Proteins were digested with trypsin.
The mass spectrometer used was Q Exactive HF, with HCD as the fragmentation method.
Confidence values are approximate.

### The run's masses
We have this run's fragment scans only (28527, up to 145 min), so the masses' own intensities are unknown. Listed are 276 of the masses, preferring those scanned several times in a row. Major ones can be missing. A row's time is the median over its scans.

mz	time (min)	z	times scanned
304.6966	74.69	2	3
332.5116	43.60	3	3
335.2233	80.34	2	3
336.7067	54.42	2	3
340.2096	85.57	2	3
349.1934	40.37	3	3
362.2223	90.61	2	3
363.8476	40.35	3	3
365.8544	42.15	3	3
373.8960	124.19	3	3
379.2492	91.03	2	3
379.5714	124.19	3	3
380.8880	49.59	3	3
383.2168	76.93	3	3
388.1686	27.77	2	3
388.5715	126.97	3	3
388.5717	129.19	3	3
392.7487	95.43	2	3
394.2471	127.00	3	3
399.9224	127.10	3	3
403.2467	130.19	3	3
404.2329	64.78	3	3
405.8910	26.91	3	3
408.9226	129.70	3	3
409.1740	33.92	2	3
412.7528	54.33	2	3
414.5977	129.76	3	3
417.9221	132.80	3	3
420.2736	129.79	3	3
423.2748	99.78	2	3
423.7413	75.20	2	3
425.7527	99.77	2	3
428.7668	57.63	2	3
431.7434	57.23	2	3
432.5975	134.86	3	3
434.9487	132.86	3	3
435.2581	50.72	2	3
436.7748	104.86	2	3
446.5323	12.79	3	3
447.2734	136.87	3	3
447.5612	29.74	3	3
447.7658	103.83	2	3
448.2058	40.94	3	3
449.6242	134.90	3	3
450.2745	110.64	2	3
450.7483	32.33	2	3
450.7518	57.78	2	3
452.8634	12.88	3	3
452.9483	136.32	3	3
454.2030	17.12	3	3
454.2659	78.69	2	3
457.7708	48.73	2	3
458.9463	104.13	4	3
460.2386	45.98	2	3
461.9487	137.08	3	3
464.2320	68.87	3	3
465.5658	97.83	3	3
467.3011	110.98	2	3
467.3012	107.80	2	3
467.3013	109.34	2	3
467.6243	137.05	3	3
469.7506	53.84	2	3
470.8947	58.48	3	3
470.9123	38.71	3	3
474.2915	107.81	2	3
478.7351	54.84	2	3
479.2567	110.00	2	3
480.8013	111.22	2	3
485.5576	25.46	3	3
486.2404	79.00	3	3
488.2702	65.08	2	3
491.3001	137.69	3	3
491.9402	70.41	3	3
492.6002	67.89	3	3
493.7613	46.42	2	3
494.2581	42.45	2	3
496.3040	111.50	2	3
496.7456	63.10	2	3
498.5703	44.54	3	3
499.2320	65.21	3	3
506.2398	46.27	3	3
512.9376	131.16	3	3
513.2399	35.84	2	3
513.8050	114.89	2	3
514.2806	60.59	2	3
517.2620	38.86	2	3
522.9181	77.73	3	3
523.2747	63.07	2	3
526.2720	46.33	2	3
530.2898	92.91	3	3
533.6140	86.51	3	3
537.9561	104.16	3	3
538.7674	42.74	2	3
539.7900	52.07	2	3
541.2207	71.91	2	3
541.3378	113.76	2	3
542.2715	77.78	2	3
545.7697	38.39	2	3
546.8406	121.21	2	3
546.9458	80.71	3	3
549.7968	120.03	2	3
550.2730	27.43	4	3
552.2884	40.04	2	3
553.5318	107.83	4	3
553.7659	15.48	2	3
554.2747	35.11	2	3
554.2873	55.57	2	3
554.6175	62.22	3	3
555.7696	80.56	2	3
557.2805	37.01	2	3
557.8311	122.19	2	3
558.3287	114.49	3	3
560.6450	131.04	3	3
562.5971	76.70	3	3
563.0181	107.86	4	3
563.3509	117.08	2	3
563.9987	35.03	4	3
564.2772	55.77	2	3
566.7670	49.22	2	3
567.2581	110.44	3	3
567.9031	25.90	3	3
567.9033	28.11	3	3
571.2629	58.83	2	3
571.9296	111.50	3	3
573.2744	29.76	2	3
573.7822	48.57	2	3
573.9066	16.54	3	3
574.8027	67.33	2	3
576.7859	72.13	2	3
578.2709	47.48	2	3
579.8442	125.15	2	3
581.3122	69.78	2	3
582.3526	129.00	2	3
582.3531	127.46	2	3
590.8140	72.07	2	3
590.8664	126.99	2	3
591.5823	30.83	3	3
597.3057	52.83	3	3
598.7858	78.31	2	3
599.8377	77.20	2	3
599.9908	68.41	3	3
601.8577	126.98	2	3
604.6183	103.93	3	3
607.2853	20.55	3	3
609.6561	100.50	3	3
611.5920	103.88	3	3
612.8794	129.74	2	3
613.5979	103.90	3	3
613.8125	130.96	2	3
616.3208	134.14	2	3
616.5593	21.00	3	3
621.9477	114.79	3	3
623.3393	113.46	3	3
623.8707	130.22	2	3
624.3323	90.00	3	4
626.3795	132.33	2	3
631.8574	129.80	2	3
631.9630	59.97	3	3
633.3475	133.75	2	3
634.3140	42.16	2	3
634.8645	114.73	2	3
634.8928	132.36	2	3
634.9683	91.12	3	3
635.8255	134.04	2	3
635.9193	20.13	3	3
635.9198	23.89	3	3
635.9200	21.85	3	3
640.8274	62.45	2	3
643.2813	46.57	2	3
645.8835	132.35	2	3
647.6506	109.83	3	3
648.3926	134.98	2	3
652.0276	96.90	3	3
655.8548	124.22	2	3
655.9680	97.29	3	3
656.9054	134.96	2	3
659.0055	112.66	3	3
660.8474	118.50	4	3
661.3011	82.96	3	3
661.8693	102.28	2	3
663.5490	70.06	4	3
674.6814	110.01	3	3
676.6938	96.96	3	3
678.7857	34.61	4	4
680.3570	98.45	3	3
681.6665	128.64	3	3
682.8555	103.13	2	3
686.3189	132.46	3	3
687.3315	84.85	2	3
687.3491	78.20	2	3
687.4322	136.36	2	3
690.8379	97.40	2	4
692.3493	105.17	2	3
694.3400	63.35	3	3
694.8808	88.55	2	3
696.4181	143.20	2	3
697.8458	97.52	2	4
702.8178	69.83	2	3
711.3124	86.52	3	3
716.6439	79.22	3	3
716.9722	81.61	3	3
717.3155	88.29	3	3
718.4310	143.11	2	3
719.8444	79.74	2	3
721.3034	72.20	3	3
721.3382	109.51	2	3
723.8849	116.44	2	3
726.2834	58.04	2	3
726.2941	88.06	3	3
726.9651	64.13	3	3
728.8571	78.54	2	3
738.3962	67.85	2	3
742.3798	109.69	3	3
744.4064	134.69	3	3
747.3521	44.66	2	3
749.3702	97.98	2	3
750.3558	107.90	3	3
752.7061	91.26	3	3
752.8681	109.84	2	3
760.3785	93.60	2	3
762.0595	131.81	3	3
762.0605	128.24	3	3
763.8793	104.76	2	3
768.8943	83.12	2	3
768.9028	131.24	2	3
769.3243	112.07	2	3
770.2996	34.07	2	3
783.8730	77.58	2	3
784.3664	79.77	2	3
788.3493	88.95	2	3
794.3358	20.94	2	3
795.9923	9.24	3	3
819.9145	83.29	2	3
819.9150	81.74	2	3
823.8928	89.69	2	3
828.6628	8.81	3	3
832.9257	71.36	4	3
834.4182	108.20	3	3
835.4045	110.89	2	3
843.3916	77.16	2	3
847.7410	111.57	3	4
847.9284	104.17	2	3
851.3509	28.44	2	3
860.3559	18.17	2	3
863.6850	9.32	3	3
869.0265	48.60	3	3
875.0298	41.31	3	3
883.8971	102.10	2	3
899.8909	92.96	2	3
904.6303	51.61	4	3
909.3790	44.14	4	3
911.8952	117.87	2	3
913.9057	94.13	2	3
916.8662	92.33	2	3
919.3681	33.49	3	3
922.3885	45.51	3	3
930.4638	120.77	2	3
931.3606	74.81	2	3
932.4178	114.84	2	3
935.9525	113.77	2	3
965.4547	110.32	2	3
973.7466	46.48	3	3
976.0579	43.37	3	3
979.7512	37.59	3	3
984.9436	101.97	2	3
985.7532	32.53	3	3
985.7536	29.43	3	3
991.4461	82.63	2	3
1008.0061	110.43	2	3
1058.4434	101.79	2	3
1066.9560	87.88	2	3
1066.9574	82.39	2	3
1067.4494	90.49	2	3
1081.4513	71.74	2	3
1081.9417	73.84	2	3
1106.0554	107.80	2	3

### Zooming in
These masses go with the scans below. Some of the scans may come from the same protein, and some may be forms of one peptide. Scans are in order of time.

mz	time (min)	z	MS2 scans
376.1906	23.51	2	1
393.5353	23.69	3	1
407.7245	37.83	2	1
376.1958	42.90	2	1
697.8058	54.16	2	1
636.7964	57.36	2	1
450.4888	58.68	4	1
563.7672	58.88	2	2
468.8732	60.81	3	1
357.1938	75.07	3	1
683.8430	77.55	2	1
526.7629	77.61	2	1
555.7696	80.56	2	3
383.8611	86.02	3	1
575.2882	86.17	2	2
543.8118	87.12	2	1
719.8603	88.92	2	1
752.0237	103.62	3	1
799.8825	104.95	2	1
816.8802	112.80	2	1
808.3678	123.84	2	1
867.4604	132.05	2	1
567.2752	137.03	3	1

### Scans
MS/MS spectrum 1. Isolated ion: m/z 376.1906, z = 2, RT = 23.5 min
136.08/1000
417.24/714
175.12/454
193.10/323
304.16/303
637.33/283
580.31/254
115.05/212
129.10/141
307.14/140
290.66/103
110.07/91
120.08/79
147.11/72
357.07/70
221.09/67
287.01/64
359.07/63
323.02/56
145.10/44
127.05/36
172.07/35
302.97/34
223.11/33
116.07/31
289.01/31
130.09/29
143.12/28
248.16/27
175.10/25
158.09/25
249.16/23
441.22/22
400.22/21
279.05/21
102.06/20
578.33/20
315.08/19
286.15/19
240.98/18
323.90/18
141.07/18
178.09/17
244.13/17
Fragment matches: 102.06 immonium E; 115.05 b2; 136.08 immonium Y; 158.09 y1-NH3; 172.07 b3; 175.12 y1; 193.10 internal-GY-CO; 221.09 internal-GY; 286.15 y2-H2O; 290.66 y4 2+; 304.16 y2; 400.22 y3-NH3; 417.24 y3; 580.31 y4; 637.33 y5
Rank 1: GGGYLER - 98%

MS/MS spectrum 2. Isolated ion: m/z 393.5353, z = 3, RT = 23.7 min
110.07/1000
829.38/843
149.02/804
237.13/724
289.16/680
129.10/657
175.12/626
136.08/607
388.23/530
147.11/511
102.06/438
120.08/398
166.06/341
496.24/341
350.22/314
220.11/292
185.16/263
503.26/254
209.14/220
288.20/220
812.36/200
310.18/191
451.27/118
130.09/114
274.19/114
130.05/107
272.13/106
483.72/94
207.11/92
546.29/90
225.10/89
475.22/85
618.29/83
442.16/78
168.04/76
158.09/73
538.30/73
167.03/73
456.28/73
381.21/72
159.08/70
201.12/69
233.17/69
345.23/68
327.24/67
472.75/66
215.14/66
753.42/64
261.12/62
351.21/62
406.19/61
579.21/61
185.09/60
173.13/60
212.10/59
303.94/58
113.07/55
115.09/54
Fragment matches: 110.07 immonium H; 158.09 y1-NH3; 175.12 y1; 185.16 a2; 272.13 y2-NH3; 289.16 y2; 350.22 b3; 388.23 y3; 406.19 y7-H2O 2+; 442.16 internal-PNDD; 483.72 y8 2+; 503.26 y4; 618.29 y5; 812.36 y7-NH3; 829.38 y7
Rank 1: LVHPNDDVNR - 99%

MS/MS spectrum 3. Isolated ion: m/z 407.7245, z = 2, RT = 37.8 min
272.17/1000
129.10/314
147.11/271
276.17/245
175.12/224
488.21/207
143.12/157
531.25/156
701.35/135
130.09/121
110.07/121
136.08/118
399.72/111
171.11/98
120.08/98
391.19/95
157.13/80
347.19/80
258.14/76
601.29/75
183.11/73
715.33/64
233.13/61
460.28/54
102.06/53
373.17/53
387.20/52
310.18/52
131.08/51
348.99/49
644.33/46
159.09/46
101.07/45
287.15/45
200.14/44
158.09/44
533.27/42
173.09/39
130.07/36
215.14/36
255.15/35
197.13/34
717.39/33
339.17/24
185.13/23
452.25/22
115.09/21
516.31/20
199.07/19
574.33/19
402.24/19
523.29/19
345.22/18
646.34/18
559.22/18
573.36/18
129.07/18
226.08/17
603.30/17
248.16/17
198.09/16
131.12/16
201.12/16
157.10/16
Fragment matches: 143.12 a2; 158.09 y1-NH3; 171.11 b2; 175.12 y1; 255.15 y2-NH3; 258.14 internal-IGS; 272.17 y2; 373.17 internal-IGSD; 387.20 y3; 531.25 y5; 644.33 y6; 701.35 y7
Rank 1: LGIGSDPR - 99%

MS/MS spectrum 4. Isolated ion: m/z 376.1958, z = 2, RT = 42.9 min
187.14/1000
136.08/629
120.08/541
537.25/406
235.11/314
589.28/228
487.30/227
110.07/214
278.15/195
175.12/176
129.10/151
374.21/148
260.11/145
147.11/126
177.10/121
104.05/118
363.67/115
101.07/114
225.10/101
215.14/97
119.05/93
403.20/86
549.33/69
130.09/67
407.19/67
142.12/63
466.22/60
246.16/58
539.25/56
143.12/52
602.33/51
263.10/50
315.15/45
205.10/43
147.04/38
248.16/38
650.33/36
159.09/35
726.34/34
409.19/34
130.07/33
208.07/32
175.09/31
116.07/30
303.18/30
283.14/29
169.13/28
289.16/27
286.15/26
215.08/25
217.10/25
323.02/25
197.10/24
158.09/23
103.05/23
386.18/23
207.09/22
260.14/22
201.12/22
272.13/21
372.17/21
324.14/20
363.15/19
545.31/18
Fragment matches: 104.05 immonium M; 129.10 y1-H2O; 130.09 y1-NH3; 147.11 y1; 187.14 a2; 215.14 b2; 225.10 y4-NH3 2+; 260.11 internal-AGM; 260.14 y2-H2O; 278.15 y2; 409.19 y3; 466.22 y4; 537.25 y5; 650.33 y6
Rank 1: TIAGMMK - 99%

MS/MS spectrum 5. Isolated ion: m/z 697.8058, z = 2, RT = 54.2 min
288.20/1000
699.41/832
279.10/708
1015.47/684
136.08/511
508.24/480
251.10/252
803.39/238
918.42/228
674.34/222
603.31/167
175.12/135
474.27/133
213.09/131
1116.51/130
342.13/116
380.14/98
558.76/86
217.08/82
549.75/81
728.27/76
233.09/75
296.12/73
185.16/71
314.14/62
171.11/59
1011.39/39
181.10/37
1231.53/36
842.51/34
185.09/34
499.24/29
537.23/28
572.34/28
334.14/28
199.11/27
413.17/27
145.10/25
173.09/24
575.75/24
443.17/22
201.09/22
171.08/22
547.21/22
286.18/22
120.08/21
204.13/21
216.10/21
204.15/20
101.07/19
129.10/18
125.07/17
Fragment matches: 136.08 immonium Y; 171.11 internal-TP-CO; 173.09 internal-EA-CO; 175.12 y1; 181.10 internal-TP-H2O; 185.09 internal-PD-CO; 199.11 internal-TP; 201.09 internal-EA; 213.09 internal-PD; 217.08 internal-DT; 251.10 a2; 279.10 b2; 296.12 internal-DTP-H2O; 314.14 internal-DTP; 342.13 internal-PDE; 380.14 b3; 413.17 internal-PDEA; 474.27 y4; 499.24 y9-H2O 2+; 508.24 y9 2+; 549.75 y10-H2O 2+; 558.76 y10 2+; 603.31 y5; 674.34 y6; 803.39 y7; 918.42 y8; 1015.47 y9; 1116.51 y10; 1231.53 y11
Rank 1: YDTPDEAEAD[Methyl]VR - 70%; else YDTPDEAEADVR[Methyl] - 10%
Too few site-determining ions to place the modification firmly.

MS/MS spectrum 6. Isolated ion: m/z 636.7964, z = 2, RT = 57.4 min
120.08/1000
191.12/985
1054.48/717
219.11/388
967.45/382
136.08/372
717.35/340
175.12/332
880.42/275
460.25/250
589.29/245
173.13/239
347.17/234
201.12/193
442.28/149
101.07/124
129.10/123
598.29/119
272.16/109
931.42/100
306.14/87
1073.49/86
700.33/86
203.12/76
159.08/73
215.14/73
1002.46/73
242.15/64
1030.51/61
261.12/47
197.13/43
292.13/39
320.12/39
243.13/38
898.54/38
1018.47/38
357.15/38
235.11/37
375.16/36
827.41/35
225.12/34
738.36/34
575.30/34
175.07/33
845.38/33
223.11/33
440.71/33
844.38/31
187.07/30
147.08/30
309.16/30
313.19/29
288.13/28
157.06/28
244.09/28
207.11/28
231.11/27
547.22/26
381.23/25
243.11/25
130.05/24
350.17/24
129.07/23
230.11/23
Fragment matches: 101.07 immonium Q; 120.08 immonium F; 136.08 immonium Y; 147.08 internal-SS-CO; 157.06 internal-SS-H2O; 175.07 internal-SS; 175.12 y1; 191.12 a2; 207.11 internal-FS-CO; 215.14 internal-EI-CO; 219.11 b2; 225.12 internal-EI-H2O; 235.11 internal-FS; 243.13 internal-EI; 288.13 b3-H2O; 292.13 internal-YQ; 306.14 b3; 347.17 y3; 375.16 b4-H2O; 440.71 y7 2+; 460.25 y4; 589.29 y5; 700.33 y6-NH3; 717.35 y6; 880.42 y7; 967.45 y8; 1054.48 y9
Rank 1: AFSSYQEIGDR - 99%

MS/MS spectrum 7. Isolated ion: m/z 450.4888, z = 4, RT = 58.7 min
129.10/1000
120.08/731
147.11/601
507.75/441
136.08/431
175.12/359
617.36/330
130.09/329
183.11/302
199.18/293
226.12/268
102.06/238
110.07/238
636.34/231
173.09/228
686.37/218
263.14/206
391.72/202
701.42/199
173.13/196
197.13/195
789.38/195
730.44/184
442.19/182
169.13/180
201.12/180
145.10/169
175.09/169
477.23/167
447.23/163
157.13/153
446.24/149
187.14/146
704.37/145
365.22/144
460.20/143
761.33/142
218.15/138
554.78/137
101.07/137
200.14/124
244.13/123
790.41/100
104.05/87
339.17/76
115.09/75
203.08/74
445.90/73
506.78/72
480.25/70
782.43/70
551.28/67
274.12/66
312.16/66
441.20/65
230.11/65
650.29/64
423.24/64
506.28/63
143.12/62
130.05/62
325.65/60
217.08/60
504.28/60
Fragment matches: 101.07 immonium Q; 102.06 immonium E; 110.07 immonium H; 120.08 immonium F; 129.10 y1-H2O; 130.09 y1-NH3; 147.11 y1; 183.11 y3 2+; 200.14 y2-H2O; 201.12 y2-NH3; 218.15 y2; 230.11 y6 3+; 365.22 y3; 446.24 p-NH3 4+; 480.25 y4; 507.75 y9 2+; 551.28 y5; 650.29 internal-PQTHAD; 686.37 b6; 789.38 y7
Rank 1: LVKDTEVPQTHADFAK - 99%

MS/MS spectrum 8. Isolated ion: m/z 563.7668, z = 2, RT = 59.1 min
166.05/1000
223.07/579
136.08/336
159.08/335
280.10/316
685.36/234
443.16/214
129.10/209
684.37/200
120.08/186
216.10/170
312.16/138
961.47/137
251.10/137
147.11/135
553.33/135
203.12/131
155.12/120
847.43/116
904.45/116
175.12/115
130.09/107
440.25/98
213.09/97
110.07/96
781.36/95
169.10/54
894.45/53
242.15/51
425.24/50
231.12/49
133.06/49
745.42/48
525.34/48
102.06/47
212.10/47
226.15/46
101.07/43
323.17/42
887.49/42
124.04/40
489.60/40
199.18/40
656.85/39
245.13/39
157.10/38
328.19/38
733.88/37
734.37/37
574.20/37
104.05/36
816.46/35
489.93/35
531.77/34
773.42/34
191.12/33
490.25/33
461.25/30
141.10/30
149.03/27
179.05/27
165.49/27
Fragment matches: 102.06 y1-CH4SO; 104.05 immonium M; 136.08 immonium Y; 159.08 y2-CH4SO; 166.05 y1; 213.09 internal-PD; 216.10 y3-CH4SO; 223.07 y2; 226.15 b2; 245.13 internal-IM; 280.10 y3; 312.16 internal-PDV; 323.17 b3-H2O; 328.19 internal-DVI; 425.24 internal-PDVI; 440.25 b4; 443.16 y4; 525.34 a5; 531.77 p-CH4SO 2+; 553.33 b5; 574.20 y5; 684.37 b6; 847.43 b7; 904.45 b8; 961.47 b9
Rank 1: KPDVIMYGGM[Oxidation] - 99%

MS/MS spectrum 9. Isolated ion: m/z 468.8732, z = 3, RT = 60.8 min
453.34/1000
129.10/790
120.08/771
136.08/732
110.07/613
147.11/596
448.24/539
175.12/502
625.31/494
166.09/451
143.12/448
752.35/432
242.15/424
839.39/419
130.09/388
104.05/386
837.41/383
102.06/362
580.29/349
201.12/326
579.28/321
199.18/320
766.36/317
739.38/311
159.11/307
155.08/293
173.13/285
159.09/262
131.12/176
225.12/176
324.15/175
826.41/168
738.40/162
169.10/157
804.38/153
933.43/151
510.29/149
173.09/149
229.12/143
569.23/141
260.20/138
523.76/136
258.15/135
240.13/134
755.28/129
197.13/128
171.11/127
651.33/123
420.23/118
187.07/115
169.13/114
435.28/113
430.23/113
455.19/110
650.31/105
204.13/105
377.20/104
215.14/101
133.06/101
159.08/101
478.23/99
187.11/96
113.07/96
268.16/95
Fragment matches: 102.06 immonium E; 104.05 immonium M; 110.07 immonium H; 129.10 y1-H2O; 130.09 y1-NH3; 147.11 y1; 159.09 immonium W; 258.15 y2-H2O; 324.15 b2; 377.20 y3; 430.23 y4-H2O; 448.24 y4; 455.19 b3; 569.23 b4; 579.28 y5; 650.31 y6; 755.28 b6
Rank 1: WHMNADAMATEK - 99%

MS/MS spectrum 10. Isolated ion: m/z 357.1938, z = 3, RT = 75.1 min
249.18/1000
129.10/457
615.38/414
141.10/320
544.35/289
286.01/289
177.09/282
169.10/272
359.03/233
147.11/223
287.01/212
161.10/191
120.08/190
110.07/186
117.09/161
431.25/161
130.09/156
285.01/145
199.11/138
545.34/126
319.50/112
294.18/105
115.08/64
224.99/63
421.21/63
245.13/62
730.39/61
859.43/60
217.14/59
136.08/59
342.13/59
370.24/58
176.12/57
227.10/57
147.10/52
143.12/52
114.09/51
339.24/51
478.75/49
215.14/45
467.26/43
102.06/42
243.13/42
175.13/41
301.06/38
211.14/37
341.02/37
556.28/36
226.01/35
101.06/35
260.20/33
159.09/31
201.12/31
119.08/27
Fragment matches: 102.06 immonium E; 110.07 immonium H; 120.08 immonium F; 129.10 y1-H2O; 130.09 y1-NH3; 147.11 y1; 211.14 b2; 294.18 y2; 319.50 y8 3+; 478.75 y8 2+; 730.39 y6; 859.43 y7
Rank 1: LPEDLAHFK - 98%

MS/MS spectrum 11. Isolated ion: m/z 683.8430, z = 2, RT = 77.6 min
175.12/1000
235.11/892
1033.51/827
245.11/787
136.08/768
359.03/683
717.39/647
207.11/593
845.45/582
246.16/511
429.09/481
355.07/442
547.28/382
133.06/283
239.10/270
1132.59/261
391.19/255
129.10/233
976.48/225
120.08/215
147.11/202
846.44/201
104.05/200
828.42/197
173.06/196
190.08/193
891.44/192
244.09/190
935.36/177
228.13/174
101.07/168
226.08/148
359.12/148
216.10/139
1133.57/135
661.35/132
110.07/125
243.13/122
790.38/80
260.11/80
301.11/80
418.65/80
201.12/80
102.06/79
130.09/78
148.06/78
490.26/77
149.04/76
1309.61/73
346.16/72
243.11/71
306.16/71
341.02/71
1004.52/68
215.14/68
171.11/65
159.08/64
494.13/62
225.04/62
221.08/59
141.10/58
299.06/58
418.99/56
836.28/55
Fragment matches: 101.07 immonium Q; 102.06 immonium E; 104.05 immonium M; 136.08 immonium Y; 171.11 internal-AV; 175.12 y1; 207.11 a2; 228.13 internal-AVG; 235.11 b2; 260.11 internal-MQ; 391.19 b4; 490.26 y4; 547.28 y5; 717.39 y7; 828.42 y8-NH3; 845.45 y8; 976.48 b10; 1033.51 y10; 1132.59 y11
Rank 1: YAVGMQGIGVSER - 99%

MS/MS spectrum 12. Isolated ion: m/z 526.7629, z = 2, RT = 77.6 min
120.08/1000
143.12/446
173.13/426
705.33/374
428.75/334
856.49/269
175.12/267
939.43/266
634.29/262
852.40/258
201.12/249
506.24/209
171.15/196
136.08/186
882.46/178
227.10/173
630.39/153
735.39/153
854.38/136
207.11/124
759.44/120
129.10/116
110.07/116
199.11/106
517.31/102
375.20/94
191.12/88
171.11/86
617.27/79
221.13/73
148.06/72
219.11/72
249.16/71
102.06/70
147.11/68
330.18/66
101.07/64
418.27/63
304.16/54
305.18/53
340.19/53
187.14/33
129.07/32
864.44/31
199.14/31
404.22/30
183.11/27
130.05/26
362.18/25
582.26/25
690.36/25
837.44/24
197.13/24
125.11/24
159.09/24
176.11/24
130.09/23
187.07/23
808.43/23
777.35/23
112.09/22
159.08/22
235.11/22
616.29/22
Fragment matches: 101.07 immonium Q; 102.06 immonium E; 112.09 immonium R-NH3; 120.08 immonium F; 173.13 a2; 175.12 y1; 183.11 b2-H2O; 191.12 internal-FA-CO; 201.12 b2; 207.11 internal-SF-CO; 219.11 internal-FA; 235.11 internal-SF; 304.16 y2; 330.18 b3-H2O; 375.20 y3; 506.24 y4; 616.29 y5-H2O; 617.27 y5-NH3; 634.29 y5; 705.33 y6; 852.40 y7; 939.43 y8
Rank 1: LSFAQMAER - 99%

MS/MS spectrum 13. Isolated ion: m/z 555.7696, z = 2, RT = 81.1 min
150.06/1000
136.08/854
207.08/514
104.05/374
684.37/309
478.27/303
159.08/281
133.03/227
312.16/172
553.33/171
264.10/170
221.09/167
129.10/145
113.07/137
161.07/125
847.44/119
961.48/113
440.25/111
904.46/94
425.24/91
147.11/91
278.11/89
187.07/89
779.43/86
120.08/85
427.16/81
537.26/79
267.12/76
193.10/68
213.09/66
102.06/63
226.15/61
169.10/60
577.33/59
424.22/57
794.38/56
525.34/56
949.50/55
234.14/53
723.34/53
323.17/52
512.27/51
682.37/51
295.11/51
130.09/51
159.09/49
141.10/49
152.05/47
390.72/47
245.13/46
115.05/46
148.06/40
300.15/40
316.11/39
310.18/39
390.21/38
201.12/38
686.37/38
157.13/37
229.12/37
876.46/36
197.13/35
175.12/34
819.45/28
Compared with scan 8, this peptide measures about 15.99 Da lighter. The peaks in common include that scan's b2, b4, b5, b6, b7, b8 and b9. Moved by the same mass: scan 8's y1 to 150.06, y2 to 207.08, y3 to 264.10, y4 to 427.16.
Fragment matches: 104.05 immonium M; 115.05 internal-GG; 136.08 immonium Y; 150.06 y1; 193.10 internal-YG-CO; 207.08 y2; 213.09 internal-PD; 221.09 internal-YG; 226.15 b2; 245.13 internal-IM; 264.10 y3; 267.12 internal-MY-CO; 278.11 internal-YGG; 295.11 internal-MY; 312.16 internal-PDV; 323.17 b3-H2O; 424.22 b7 2+; 425.24 internal-PDVI; 427.16 y4; 440.25 b4; 525.34 a5; 553.33 b5; 684.37 b6; 819.45 a7; 847.44 b7; 876.46 a8; 904.46 b8; 961.48 b9
Rank 1: KPDVIMYGGM - 99%

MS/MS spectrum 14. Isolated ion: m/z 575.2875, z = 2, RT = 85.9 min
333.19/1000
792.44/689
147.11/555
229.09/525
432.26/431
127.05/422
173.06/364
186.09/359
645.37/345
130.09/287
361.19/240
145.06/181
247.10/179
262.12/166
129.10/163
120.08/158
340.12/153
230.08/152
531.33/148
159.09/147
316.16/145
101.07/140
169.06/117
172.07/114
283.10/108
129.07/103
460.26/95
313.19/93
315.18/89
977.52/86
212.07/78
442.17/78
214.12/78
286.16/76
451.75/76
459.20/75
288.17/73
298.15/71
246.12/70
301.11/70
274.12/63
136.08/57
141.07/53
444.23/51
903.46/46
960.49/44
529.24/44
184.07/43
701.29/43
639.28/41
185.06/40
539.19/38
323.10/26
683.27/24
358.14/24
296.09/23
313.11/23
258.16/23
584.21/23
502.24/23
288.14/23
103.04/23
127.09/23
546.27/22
Fragment matches: 101.07 immonium Q; 120.08 immonium F; 129.10 y1-H2O; 130.09 y1-NH3; 145.06 a2; 147.11 y1; 159.09 immonium W; 173.06 b2; 186.09 internal-GQ; 212.07 b3-H2O; 214.12 internal-NV; 230.08 b3; 258.16 internal-VW-CO; 262.12 internal-FN; 286.16 internal-VW; 301.11 internal-DGQ; 313.19 internal-NVV; 315.18 y2-H2O; 316.16 y2-NH3; 333.19 y2; 340.12 b4-H2O; 358.14 b4; 361.19 internal-FNV; 432.26 y3; 460.26 internal-FNVV; 531.33 y4; 645.37 y5; 701.29 b7-NH3; 792.44 y6; 960.49 y8-NH3; 977.52 y8
Rank 1: GDGQFNVVWK - 99%

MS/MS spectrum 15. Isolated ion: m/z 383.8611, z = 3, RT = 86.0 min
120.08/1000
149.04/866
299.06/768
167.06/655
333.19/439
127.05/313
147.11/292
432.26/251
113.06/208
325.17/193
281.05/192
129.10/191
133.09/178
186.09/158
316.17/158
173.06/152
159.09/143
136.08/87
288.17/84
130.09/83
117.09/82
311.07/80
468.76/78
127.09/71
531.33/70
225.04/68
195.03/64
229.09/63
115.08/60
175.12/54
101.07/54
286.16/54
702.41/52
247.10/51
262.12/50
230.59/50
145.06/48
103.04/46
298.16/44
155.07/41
The same neutral mass as scan 14, at another charge and at about the same time. Recurring here: scan 14's b2, y1, y2, y3 and y4.
Fragment matches: 101.07 immonium Q; 120.08 immonium F; 129.10 y1-H2O; 130.09 y1-NH3; 145.06 a2; 147.11 y1; 159.09 immonium W; 173.06 b2; 316.17 y2-NH3; 333.19 y2; 432.26 y3; 531.33 y4
Rank 1: GDGQFNVVWK - 99%

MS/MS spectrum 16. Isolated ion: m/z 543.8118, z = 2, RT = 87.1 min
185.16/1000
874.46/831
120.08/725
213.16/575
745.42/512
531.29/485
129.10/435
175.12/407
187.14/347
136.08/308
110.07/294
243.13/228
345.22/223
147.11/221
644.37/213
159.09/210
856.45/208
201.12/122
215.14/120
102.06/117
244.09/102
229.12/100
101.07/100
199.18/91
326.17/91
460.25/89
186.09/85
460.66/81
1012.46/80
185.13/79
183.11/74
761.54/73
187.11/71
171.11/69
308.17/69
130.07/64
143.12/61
Fragment matches: 102.06 immonium E; 143.12 internal-AV-CO; 171.11 internal-AV; 175.12 y1; 185.13 internal-LA; 185.16 a2; 187.14 internal-TL-CO; 213.16 b2; 215.14 internal-TL; 243.13 internal-LE; 345.22 y3; 460.25 y4; 531.29 y5; 644.37 y6; 745.42 y7; 856.45 y8-H2O; 874.46 y8
Rank 1: VLETLADAVR - 99%

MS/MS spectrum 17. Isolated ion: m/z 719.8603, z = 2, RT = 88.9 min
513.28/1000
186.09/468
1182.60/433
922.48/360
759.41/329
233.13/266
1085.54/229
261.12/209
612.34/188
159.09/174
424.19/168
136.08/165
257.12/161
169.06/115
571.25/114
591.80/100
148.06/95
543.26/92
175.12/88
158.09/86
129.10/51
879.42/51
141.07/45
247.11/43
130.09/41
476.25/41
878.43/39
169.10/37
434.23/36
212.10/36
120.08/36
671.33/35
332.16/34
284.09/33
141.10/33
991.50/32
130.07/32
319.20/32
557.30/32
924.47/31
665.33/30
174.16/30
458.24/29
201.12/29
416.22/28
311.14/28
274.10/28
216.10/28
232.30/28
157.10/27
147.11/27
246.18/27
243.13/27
Fragment matches: 120.08 immonium F; 136.08 immonium Y; 141.10 internal-AP-CO; 158.09 a2; 169.06 b2-NH3; 169.10 internal-AP; 175.12 y1; 186.09 b2; 233.13 internal-PY-CO; 257.12 b3; 261.12 internal-PY; 311.14 internal-YF; 332.16 internal-APY; 416.22 y4; 424.19 internal-PYY; 513.28 y5; 571.25 internal-PYYF; 591.80 y10 2+; 612.34 y6; 759.41 y7; 922.48 y8; 1085.54 y9; 1182.60 y10
Rank 1: ANAPYYFVPGPSR - 99%

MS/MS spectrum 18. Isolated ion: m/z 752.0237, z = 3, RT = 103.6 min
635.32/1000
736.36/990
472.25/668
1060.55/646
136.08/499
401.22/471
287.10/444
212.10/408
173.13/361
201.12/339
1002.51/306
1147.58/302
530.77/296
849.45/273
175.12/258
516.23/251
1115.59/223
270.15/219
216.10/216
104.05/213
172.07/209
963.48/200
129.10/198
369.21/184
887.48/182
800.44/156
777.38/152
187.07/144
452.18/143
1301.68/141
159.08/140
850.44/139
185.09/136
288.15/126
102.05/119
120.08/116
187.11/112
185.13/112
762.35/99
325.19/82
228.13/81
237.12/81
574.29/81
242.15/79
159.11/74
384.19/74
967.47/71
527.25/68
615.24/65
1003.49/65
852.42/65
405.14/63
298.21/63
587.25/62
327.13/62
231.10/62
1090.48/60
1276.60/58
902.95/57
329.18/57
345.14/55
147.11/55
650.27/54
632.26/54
Fragment matches: 102.05 immonium E; 136.08 immonium Y; 172.07 b2; 173.13 internal-SI-CO; 175.12 y1; 185.09 internal-SP; 201.12 internal-SI; 212.10 internal-PN; 216.10 internal-NT; 228.13 internal-LN; 231.10 internal-TE; 287.10 b3; 325.19 internal-PNL; 327.13 internal-NTE-H2O; 329.18 internal-LNT; 345.14 internal-NTE; 384.19 y3-NH3; 401.22 y3; 472.25 y4; 530.77 y9 2+; 574.29 y10 2+; 632.26 b6-H2O; 635.32 y5; 650.27 b6; 736.36 y6; 849.45 y7; 850.44 y15-H2O 2+; 902.95 y16 2+; 963.48 y8; 1060.55 y9; 1090.48 b10-NH3; 1147.58 y10; 1276.60 y11
Rank 1: GNDYSILNTESPNLTYAPER - 99%

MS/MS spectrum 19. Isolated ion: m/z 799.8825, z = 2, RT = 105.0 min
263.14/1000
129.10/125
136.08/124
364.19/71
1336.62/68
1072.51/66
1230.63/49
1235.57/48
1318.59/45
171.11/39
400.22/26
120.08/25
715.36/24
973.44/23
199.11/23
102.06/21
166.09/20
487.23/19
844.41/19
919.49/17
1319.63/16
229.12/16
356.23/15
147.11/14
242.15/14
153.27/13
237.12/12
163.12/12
Fragment matches: 102.06 immonium E; 120.08 immonium F; 129.10 a2; 136.08 immonium Y; 166.09 y1; 171.11 internal-TP-CO; 199.11 internal-TP; 229.12 internal-DI; 263.14 y2; 364.19 y3; 400.22 b4; 487.23 b9 2+; 715.36 b7; 844.41 b8; 973.44 b9; 1072.51 b10; 1235.57 b11; 1318.59 b12-H2O; 1319.63 b12-NH3; 1336.62 b12
Rank 1: GVKDSDIEEVYTPF - 99%

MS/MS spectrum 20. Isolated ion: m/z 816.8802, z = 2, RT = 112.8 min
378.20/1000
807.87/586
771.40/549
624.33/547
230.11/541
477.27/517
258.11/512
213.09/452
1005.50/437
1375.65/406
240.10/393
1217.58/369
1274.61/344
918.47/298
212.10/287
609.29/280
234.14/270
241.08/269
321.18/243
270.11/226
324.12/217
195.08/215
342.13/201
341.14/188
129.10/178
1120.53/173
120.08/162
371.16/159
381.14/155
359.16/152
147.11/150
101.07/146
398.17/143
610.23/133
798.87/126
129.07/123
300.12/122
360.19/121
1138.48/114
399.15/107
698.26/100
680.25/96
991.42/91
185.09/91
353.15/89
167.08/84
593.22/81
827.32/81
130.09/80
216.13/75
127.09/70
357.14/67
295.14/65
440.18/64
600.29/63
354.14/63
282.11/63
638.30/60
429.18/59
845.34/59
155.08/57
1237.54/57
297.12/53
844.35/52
Fragment matches: 101.07 a1; 120.08 immonium F; 127.09 internal-GP-CO; 129.10 y1-H2O; 130.09 y1-NH3; 147.11 y1; 155.08 internal-GP; 185.09 internal-PD-CO; 213.09 internal-PD; 216.13 y2-H2O; 230.11 a2; 234.14 y2; 240.10 b2-H2O; 241.08 b2-NH3; 258.11 b2; 270.11 internal-GPD; 282.11 internal-PDS-H2O; 295.14 internal-FF; 300.12 internal-PDS; 321.18 y3; 341.14 b3-H2O; 342.13 b3-NH3; 357.14 internal-GPDS; 359.16 b3; 360.19 y4-H2O; 371.16 internal-TGPD; 378.20 y4; 398.17 b4-H2O; 399.15 b4-NH3; 477.27 y5; 600.29 y11-H2O 2+; 609.29 y11 2+; 624.33 y6; 698.26 b7-NH3; 771.40 y7; 807.87 p-H2O 2+; 844.35 b8-H2O; 918.47 y8; 991.42 b9-H2O; 1005.50 y9; 1120.53 y10; 1138.48 b10-H2O; 1217.58 y11; 1274.61 y12; 1375.65 y13
Rank 1: QETGPDSFFFVGSSK - 99%

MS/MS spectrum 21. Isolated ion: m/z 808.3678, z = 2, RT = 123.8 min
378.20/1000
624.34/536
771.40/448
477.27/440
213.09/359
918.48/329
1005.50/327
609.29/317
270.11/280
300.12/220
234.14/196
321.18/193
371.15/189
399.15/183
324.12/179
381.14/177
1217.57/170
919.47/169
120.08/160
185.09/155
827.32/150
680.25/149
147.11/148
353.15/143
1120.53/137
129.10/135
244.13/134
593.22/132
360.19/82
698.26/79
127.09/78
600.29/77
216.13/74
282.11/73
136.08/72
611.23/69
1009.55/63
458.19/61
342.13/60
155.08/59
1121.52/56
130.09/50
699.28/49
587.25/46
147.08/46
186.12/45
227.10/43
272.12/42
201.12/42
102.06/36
Compared with scan 20, the neutral mass is about 17.02 Da lighter. Recurring here: scan 20's y5, y6, y7, y8, y9, y10, y11 and y11 2+. Shifted by that mass: scan 20's b3 to 342.13.
Fragment matches: 102.06 immonium E; 120.08 immonium F; 127.09 internal-GP-CO; 129.10 y1-H2O; 130.09 y1-NH3; 147.11 y1; 155.08 internal-GP; 213.09 a2; 216.13 y2-H2O; 234.14 y2; 244.13 internal-VGS; 270.11 internal-GPD; 282.11 internal-PDS-H2O; 300.12 internal-PDS; 321.18 y3; 324.12 b3-H2O; 342.13 b3; 360.19 y4-H2O; 371.15 a4; 378.20 y4; 381.14 b4-H2O; 399.15 b4; 477.27 y5; 593.22 b6-H2O; 600.29 y11-H2O 2+; 609.29 y11 2+; 611.23 b6; 624.34 y6; 680.25 b7-H2O; 698.26 b7; 771.40 y7; 827.32 b8-H2O; 918.48 y8; 1005.50 y9; 1120.53 y10; 1217.57 y11
Rank 1: [Gln->pyro-Glu]-QETGPDSFFFVGSSK - 99%

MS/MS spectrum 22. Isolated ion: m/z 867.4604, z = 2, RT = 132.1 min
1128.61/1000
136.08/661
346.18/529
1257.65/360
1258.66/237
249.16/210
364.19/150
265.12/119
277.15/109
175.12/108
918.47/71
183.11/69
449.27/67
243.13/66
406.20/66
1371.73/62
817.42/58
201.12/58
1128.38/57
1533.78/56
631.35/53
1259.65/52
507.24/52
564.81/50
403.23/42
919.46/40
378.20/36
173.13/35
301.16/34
Fragment matches: 136.08 immonium Y; 173.13 a2; 175.12 y1; 183.11 b2-H2O; 201.12 b2; 243.13 internal-IE; 249.16 internal-YI-CO; 265.12 internal-TY; 277.15 internal-YI; 346.18 b3-H2O; 364.19 b3; 378.20 internal-TYI; 403.23 y3; 406.20 internal-YIE; 564.81 y9 2+; 631.35 y5; 817.42 y6; 918.47 y7; 1128.61 y9; 1257.65 y10; 1533.78 y12
Rank 1: VTYIEPITWEVVER - 99%

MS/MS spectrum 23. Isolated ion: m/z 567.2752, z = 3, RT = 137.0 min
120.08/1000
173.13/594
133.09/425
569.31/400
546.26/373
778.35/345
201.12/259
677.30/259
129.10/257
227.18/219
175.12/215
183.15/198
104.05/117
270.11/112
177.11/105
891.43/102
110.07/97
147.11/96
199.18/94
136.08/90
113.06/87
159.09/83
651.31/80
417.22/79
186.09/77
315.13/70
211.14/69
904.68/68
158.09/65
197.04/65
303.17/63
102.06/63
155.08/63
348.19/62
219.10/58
Fragment matches: 102.06 immonium E; 104.05 immonium M; 120.08 immonium F; 158.09 y1-NH3; 173.13 a2; 175.12 y1; 186.09 internal-AN; 201.12 b2; 303.17 y3; 315.13 internal-ANE; 417.22 y4; 546.26 y5; 677.30 y6; 778.35 y7; 891.43 y8
Rank 1: SLANEFFLTMENGAR - 99%

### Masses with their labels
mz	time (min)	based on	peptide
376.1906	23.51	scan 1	GGGYLER
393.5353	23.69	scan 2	LVHPNDDVNR
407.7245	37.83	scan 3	LGIGSDPR
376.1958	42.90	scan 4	TIAGMMK
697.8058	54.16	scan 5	YDTPDEAEAD[Methyl]VR (uncertain)
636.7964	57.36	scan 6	AFSSYQEIGDR
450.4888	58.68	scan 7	LVKDTEVPQTHADFAK
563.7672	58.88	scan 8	KPDVIMYGGM[Oxidation]
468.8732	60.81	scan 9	WHMNADAMATEK
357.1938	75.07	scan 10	LPEDLAHFK
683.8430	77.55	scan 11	YAVGMQGIGVSER
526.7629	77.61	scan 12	LSFAQMAER
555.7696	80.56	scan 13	KPDVIMYGGM
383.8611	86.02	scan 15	GDGQFNVVWK
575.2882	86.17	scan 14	GDGQFNVVWK
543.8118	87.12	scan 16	VLETLADAVR
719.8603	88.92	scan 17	ANAPYYFVPGPSR
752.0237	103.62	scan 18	GNDYSILNTESPNLTYAPER
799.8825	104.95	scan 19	GVKDSDIEEVYTPF
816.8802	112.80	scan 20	QETGPDSFFFVGSSK
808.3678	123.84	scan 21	[Gln->pyro-Glu]-QETGPDSFFFVGSSK
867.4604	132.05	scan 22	VTYIEPITWEVVER
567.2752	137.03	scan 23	SLANEFFLTMENGAR